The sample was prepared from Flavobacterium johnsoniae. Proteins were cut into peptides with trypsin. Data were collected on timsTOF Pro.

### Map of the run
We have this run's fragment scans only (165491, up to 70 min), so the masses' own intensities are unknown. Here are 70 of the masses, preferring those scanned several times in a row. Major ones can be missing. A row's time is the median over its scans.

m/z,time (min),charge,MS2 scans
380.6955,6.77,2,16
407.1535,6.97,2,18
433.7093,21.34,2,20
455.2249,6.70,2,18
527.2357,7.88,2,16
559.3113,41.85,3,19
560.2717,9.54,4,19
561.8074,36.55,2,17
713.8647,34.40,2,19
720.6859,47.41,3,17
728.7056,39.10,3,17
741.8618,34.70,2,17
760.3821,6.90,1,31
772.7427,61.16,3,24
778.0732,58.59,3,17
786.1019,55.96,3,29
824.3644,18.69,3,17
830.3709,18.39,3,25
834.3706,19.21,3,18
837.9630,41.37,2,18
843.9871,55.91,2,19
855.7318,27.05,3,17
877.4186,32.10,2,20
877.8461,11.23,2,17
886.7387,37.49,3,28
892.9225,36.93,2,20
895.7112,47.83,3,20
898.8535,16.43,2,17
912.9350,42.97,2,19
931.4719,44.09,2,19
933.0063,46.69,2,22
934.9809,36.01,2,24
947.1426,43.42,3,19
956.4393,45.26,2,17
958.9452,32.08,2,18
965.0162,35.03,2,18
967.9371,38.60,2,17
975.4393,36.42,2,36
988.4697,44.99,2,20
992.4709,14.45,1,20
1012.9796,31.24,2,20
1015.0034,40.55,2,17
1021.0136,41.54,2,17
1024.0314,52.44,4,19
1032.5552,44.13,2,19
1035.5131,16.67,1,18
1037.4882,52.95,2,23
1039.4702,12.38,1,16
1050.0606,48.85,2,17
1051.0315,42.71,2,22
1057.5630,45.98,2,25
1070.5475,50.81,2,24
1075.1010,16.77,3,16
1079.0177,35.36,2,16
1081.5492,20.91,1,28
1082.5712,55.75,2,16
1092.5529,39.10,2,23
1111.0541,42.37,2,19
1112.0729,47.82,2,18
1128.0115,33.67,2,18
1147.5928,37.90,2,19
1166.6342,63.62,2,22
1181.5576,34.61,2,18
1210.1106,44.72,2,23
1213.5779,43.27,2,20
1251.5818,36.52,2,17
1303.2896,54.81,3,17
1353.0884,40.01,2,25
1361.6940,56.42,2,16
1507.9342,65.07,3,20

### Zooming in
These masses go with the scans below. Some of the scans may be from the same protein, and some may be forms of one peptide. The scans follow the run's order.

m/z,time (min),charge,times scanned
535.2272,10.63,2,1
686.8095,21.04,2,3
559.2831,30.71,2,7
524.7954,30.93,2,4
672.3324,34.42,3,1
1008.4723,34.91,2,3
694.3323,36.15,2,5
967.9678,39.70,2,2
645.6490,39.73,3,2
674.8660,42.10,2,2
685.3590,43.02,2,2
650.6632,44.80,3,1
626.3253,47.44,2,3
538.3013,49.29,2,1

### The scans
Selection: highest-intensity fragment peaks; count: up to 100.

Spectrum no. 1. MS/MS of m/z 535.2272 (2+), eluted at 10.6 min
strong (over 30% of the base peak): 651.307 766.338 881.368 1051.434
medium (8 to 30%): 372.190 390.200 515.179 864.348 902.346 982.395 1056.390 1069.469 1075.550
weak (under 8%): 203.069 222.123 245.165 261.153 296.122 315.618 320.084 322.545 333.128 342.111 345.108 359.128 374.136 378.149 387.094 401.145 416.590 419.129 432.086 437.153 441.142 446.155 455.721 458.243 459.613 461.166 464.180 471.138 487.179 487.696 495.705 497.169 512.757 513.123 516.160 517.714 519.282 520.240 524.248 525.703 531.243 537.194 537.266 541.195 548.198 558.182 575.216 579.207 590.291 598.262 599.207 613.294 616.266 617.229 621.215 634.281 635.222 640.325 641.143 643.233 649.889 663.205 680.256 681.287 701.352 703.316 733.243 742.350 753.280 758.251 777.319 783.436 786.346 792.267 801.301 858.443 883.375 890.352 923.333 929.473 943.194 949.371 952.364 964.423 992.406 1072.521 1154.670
Best hit: STDDNFENK
Certainty: confident, 99%
Protein: Probable protein-translocating porin PorT (SAMN05444388_101475, A0A1M6QV27)
Labelled peaks:
y2 261.153
y3-H2O 372.190
y3 390.200
b5-H2O 515.179
b5-NH3 516.160
y4-NH3 520.240
y4 537.266
y5-NH3 634.281
y5 651.307
b6 680.256
y6 766.338
b7-NH3 792.267
y7-NH3 864.348
y7 881.368
b8 923.333
y8 982.395

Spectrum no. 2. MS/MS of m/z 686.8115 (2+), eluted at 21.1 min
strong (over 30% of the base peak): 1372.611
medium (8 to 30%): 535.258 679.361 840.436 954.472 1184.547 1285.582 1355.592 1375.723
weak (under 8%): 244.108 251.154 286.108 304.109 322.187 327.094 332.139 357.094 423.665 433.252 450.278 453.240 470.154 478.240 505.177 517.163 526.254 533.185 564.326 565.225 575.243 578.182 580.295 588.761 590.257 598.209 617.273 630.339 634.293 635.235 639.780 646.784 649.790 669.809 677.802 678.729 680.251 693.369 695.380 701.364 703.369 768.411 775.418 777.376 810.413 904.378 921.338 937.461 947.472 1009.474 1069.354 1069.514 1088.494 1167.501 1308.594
Relative to scan 1, this peptide measures about 303.17 Da heavier. Shared peaks include scan 1's b6. Moved by the same mass: scan 1's y2 to 564.326 (y4 here), y3 to 693.369 (y5 here), y4 to 840.436 (y6 here), y5 to 954.472 (y7 here), y6 to 1069.514 (y8 here).
Best hit: STDDNFENKFR
Certainty: confident, 99%
Protein: Probable protein-translocating porin PorT (SAMN05444388_101475, A0A1M6QV27)
Labelled peaks:
b3-H2O 286.108
b3 304.109
y2 322.187
y3-NH3 433.252
y3 450.278
y8-H2O++ 526.254
b5 533.185
y8++ 535.258
y4 564.326
y10-H2O++ 634.293
p-H2O++ 677.802
b6 680.251
y5 693.369
y6 840.436
y7-NH3 937.461
y7 954.472
y8 1069.514
y9-NH3 1167.501
y9 1184.547
y10 1285.582
p 1372.611

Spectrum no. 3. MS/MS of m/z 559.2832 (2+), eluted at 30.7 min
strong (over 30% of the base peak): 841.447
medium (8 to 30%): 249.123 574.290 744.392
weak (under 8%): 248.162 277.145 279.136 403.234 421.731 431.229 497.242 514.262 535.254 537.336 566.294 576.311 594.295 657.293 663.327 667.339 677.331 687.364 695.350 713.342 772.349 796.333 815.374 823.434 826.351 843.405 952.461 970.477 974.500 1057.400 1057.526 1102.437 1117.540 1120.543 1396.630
Best hit: FEPGLYYTK
Certainty: confident, 99%
Protein: Probable protein-translocating porin PorT (SAMN05444388_101475, A0A1M6QV27)
Labelled peaks:
y2 248.162
a2 249.123
y4-NH3++ 279.136
internal-PGLY 431.229
internal-GLYY 497.242
y4 574.290
internal-PGLYY 594.295
y5 687.364
y6 744.392
y7-H2O 823.434
y7 841.447
y8-H2O 952.461
y8 970.477

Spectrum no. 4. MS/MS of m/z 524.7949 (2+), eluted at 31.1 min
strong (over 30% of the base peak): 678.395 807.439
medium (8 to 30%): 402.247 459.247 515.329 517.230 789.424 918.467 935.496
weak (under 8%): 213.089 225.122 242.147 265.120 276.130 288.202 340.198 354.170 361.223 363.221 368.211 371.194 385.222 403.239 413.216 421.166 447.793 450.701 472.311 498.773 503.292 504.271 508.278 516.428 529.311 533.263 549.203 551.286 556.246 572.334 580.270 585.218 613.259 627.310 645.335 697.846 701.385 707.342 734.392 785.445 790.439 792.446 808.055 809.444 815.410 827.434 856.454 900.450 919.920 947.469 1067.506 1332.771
Best hit: LQEYINLR
Certainty: confident, 99%
Protein: Probable protein-translocating porin PorT (SAMN05444388_101475, A0A1M6QV27)
Labelled peaks:
b2-NH3 225.122
b2 242.147
y2 288.202
b3-NH3 354.170
b3 371.194
y3-NH3 385.222
y3 402.247
y7-H2O++ 459.247
y4 515.329
b4-NH3 517.230
y5 678.395
y6-H2O 789.424
y6 807.439
b7-H2O 856.454
y7-NH3 918.467
y7 935.496

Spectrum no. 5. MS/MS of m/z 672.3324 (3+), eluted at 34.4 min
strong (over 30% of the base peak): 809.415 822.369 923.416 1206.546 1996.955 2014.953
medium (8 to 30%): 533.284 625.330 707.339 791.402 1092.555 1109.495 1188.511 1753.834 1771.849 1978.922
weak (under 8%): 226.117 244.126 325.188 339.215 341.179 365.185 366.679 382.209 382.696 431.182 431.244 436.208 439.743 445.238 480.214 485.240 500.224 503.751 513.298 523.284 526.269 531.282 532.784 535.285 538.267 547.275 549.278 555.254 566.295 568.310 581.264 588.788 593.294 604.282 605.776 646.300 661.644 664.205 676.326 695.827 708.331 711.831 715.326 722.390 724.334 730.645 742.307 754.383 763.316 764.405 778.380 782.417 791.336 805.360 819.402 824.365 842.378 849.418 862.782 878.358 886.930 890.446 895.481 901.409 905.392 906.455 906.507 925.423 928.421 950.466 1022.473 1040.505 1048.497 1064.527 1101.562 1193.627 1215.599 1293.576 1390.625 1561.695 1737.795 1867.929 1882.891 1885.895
Best hit: DKPINGPSPWTDNIDSMK
Certainty: fairly confident, 90%
Protein: Probable protein-translocating porin PorT (SAMN05444388_101475, A0A1M6QV27)
Labelled peaks:
b2-H2O 226.117
b2 244.126
internal-PIN 325.188
b3 341.179
y3 365.185
internal-PING 382.209
y4 480.214
b10-NH3++ 538.267
y9++ 555.254
internal-PINGPS 566.295
b5 568.310
b11-NH3++ 588.788
y5 593.294
b6 625.330
b12-NH3++ 646.300
y12++ 695.827
y6 707.339
b13++ 711.831
y13-H2O++ 715.326
b7 722.390
y13++ 724.334
b8-H2O 791.402
b8 809.415
y7 822.369
y8-H2O 905.392
b9 906.455
y8 923.416
y17++ 950.466
b10 1092.555
y9 1109.495
y10 1206.546
y11 1293.576
y12 1390.625
y14 1561.695
b16 1737.795
y16-H2O 1753.834
y16 1771.849
y17-NH3 1882.891
p 2014.953

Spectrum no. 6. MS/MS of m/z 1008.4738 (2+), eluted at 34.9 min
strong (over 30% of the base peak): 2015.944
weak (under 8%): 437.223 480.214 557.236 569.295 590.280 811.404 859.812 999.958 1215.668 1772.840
Best hit: DKPIN[Deamidated]GPSPWTDNIDSMK
Certainty: tentative, 55%
Protein: Probable protein-translocating porin PorT (SAMN05444388_101475, A0A1M6QV27), if the peptide is right
Labelled peaks:
y4 480.214
b5 569.295
p-NH3++ 999.958
y16 1772.840
p 2015.944

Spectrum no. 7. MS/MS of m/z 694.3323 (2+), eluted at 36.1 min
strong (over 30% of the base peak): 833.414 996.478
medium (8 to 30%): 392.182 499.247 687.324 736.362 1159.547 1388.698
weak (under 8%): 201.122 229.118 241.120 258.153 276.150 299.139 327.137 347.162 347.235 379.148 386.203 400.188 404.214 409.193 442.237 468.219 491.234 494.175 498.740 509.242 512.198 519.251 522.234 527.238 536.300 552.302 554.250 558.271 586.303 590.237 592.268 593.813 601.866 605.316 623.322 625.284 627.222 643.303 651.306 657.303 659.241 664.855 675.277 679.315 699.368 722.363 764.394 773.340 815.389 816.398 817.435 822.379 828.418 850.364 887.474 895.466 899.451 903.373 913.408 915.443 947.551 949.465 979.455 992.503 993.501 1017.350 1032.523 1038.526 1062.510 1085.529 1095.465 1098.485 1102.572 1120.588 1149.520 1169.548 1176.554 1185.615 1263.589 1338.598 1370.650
Best hit: DLYYPNFAQEK
Certainty: confident, 99%
Protein: Probable protein-translocating porin PorT (SAMN05444388_101475, A0A1M6QV27)
Labelled peaks:
a2 201.122
b2 229.118
y3-H2O 386.203
b3 392.182
y3 404.214
y8++ 498.740
internal-YPNF 522.234
y6 736.362
y7 833.414
b7 913.408
y8-NH3 979.455
y8 996.478
y9 1159.547

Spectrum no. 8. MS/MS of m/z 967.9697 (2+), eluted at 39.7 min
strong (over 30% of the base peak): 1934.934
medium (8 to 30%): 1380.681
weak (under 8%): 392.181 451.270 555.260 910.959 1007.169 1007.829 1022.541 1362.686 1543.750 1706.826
Relative to scan 7, this peptide measures about 547.27 Da heavier. The peaks in common include scan 7's b3. Shifted by that mass: that scan's y7 to 1380.681 (y11 here), y8 to 1543.750 (y12 here), y9 to 1706.826 (y13 here).
Best hit: DLYYPNFAQEKDYLR
Certainty: fairly confident, 90%
Protein: Probable protein-translocating porin PorT (SAMN05444388_101475, A0A1M6QV27)
Labelled peaks:
b3 392.181
y3 451.270
y8 1022.541
y11-H2O 1362.686
y11 1380.681
y12 1543.750
y13 1706.826
p 1934.934

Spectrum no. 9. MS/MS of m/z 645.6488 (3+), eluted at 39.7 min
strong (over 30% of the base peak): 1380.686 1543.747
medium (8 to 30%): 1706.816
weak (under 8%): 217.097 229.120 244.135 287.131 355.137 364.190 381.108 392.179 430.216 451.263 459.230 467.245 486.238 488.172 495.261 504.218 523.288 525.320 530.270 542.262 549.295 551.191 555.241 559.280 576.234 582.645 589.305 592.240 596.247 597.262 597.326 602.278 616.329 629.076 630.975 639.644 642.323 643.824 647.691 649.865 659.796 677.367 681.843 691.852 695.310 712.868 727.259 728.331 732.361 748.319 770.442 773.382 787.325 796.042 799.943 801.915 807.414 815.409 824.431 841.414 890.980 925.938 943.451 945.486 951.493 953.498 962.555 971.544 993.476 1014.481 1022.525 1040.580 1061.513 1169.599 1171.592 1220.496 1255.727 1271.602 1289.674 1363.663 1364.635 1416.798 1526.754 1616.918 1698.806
Same neutral mass as scan 8, at another charge and at about the same time. Shared peaks include scan 8's b3, y3, y8, y11, y12 and y13.
Best hit: DLYYPNFAQEKDYLR
Certainty: confident, 99%
Protein: Probable protein-translocating porin PorT (SAMN05444388_101475, A0A1M6QV27)
Labelled peaks:
b2 229.120
a3 364.190
b3 392.179
y3 451.263
y7-H2O++ 467.245
b4 555.241
p-H2O+++ 639.644
y10++ 642.323
y5-NH3 677.367
y11-H2O++ 681.843
b6-H2O 748.319
y7 951.493
y8 1022.525
y9 1169.599
y11-NH3 1363.663
y11 1380.686
y12-NH3 1526.754
y12 1543.747
y13 1706.816

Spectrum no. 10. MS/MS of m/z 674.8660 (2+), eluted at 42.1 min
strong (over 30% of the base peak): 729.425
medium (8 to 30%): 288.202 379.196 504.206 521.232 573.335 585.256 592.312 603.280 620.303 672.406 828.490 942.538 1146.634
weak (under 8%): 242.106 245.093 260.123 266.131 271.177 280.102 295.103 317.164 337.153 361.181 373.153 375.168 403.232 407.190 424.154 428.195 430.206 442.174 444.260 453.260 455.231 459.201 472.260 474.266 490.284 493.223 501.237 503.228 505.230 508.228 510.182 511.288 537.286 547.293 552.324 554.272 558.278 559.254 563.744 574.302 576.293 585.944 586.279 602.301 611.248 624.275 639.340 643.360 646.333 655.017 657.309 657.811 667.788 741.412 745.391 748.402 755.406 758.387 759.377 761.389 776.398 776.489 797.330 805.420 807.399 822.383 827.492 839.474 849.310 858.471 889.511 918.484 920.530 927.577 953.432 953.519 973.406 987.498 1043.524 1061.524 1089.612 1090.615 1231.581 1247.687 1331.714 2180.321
Best hit: TTGFNVGVVADLR
Certainty: confident, 99%
Protein: Probable protein-translocating porin PorT (SAMN05444388_101475, A0A1M6QV27)
Labelled peaks:
b3 260.123
y2-NH3 271.177
y2 288.202
a4 379.196
y3 403.232
b4 407.190
y4 474.266
b5-H2O 503.228
b5-NH3 504.206
b5 521.232
y5 573.335
a6 592.312
b6-H2O 602.301
b6-NH3 603.280
b6 620.303
y6 672.406
y7 729.425
a8 748.402
b8-H2O 758.387
b8-NH3 759.377
b8 776.398
y8 828.490
y9 942.538
b11-H2O 1043.524
b11 1061.524
y10 1089.612
y11 1146.634
y12 1247.687

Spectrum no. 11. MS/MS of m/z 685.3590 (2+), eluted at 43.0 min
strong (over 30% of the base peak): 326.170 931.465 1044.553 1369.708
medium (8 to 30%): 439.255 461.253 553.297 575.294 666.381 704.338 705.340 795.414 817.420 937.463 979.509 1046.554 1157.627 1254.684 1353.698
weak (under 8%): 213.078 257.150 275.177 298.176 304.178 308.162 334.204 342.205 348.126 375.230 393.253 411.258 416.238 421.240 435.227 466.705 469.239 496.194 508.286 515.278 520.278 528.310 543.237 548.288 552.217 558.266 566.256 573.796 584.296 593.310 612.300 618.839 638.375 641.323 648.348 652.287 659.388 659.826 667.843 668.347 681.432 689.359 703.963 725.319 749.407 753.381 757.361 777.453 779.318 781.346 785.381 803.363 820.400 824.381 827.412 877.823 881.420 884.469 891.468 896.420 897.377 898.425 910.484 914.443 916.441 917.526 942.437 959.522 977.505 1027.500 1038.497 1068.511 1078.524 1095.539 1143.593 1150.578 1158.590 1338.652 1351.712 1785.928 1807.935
Best hit: DPIINLENWQK
Certainty: confident, 99%
Protein: Probable protein-translocating porin PorT (SAMN05444388_101475, A0A1M6QV27)
Labelled peaks:
a3 298.176
b3-H2O 308.162
b3 326.170
a4 411.258
b4-H2O 421.240
b4 439.255
y3 461.253
b5 553.297
y4-NH3 558.266
y4 575.294
y10-H2O++ 618.839
b6 666.381
y5 704.338
b7 795.414
y6 817.420
b8-H2O 891.468
y7-NH3 914.443
y7 931.465
y8 1044.553
b9-NH3 1078.524
b9 1095.539
y9 1157.627
y10 1254.684
p 1369.708

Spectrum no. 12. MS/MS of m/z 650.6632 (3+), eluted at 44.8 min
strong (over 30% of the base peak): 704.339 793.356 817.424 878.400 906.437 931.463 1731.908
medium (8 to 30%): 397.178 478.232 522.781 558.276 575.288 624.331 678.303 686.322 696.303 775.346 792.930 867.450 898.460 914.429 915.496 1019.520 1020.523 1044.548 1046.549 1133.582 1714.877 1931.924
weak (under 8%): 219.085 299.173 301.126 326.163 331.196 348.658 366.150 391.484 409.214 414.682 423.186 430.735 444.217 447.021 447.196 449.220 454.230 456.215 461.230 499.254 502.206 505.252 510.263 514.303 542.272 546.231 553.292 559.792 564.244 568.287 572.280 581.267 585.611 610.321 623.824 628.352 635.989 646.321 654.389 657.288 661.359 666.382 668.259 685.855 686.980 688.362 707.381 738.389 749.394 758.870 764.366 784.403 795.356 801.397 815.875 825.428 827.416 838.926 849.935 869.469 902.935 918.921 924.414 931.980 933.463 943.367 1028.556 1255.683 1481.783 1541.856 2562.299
Compared with scan 11, the neutral mass is about 580.26 Da heavier. Shared peaks include that scan's y4, y5, y6, y7 and y8. Moved by the same mass: scan 11's b3 to 906.437 (b8 here), b4 to 1019.520 (b9 here), b5 to 1133.582 (b10 here).
Best hit: SMFSKDPIINLENWQK
Certainty: confident, 99%
Protein: Probable protein-translocating porin PorT (SAMN05444388_101475, A0A1M6QV27)
Labelled peaks:
b6++ 348.658
b3 366.150
b7++ 397.178
y6++ 409.214
y3-NH3 444.217
internal-FSKD 478.232
b9++ 510.263
y8++ 522.781
y4-NH3 558.276
b5-NH3 564.244
y4 575.288
b5 581.267
b11++ 623.824
b6-H2O 678.303
y5-H2O 686.322
b12++ 688.362
b6 696.303
y5 704.339
y12++ 749.394
b7-H2O 775.346
y13-NH3++ 784.403
y13++ 792.930
b7 793.356
y6 817.424
b8 906.437
y7-NH3 914.429
y7 931.463
y15++ 931.980
b9 1019.520
y8 1044.548
b10 1133.582
y14-NH3 1714.877
y14 1731.908

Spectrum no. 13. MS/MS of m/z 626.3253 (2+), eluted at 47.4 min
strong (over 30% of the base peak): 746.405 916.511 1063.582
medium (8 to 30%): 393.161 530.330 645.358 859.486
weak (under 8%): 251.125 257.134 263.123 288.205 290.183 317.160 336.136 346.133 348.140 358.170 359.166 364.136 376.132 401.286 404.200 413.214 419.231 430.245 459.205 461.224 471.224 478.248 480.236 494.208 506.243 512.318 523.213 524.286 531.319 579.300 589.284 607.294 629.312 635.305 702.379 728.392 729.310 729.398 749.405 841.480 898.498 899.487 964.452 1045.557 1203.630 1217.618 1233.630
Best hit: GMFGITDELIR
Certainty: confident, 99%
Protein: Probable protein-translocating porin PorT (SAMN05444388_101475, A0A1M6QV27)
Labelled peaks:
y2 288.205
b3 336.136
b4 393.161
y3 401.286
internal-FGIT 419.231
y7++ 430.245
a5 478.248
b5 506.243
y4-H2O 512.318
y4 530.330
a6 579.300
b6-H2O 589.284
b6 607.294
y5 645.358
y6-H2O 728.392
y6 746.405
y7-H2O 841.480
y7 859.486
y8-H2O 898.498
y8-NH3 899.487
y8 916.511
b9 964.452
y9-H2O 1045.557
y9 1063.582

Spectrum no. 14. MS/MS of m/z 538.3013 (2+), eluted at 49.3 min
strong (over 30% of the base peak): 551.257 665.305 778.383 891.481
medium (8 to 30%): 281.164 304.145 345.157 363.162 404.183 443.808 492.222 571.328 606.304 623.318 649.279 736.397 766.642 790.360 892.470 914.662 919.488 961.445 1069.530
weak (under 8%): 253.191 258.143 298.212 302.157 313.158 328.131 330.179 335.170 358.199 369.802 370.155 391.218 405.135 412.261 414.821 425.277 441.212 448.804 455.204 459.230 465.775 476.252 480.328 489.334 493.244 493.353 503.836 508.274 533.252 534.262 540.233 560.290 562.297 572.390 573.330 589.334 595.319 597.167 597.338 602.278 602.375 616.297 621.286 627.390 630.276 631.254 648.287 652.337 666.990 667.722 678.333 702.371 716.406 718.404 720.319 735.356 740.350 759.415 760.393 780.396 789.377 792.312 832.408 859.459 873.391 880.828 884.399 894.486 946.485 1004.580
Best hit: AILINFTFH
Certainty: fairly confident, 95%
Protein: Probable protein-translocating porin PorT (SAMN05444388_101475, A0A1M6QV27)
Labelled peaks:
b3 298.212
internal-INFT 476.252
y4-H2O 533.252
y4 551.257
y5-NH3 648.287
y5 665.305
y6 778.383
y7 891.481

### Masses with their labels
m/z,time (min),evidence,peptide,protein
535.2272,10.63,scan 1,STDDNFENK,Probable protein-translocating porin PorT (A0A1M6QV27)
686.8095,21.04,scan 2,STDDNFENKFR,Probable protein-translocating porin PorT (A0A1M6QV27)
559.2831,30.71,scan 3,FEPGLYYTK,Probable protein-translocating porin PorT (A0A1M6QV27)
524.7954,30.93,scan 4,LQEYINLR,Probable protein-translocating porin PorT (A0A1M6QV27)
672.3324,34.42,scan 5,DKPINGPSPWTDNIDSMK,Probable protein-translocating porin PorT (A0A1M6QV27)
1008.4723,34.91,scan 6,DKPIN[Deamidated]GPSPWTDNIDSMK (uncertain),"Probable protein-translocating porin PorT (A0A1M6QV27), if the peptide is right"
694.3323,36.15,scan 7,DLYYPNFAQEK,Probable protein-translocating porin PorT (A0A1M6QV27)
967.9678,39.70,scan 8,DLYYPNFAQEKDYLR,Probable protein-translocating porin PorT (A0A1M6QV27)
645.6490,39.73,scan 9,DLYYPNFAQEKDYLR,Probable protein-translocating porin PorT (A0A1M6QV27)
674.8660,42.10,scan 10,TTGFNVGVVADLR,Probable protein-translocating porin PorT (A0A1M6QV27)
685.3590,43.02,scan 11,DPIINLENWQK,Probable protein-translocating porin PorT (A0A1M6QV27)
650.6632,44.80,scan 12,SMFSKDPIINLENWQK,Probable protein-translocating porin PorT (A0A1M6QV27)
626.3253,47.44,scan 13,GMFGITDELIR,Probable protein-translocating porin PorT (A0A1M6QV27)
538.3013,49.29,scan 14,AILINFTFH,Probable protein-translocating porin PorT (A0A1M6QV27)

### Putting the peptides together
- Scans 1, 2, 3, 4, 5, 7, 8, 9, 10, 11, 12, 13 and 14: 12 peptides of Probable protein-translocating porin PorT (SAMN05444388_101475, A0A1M6QV27). These scans cover residues 23-38, 71-100, 102-116, 159-169, 198-226 and 229-237 of its 237 residues. Scan 6 may belong here too.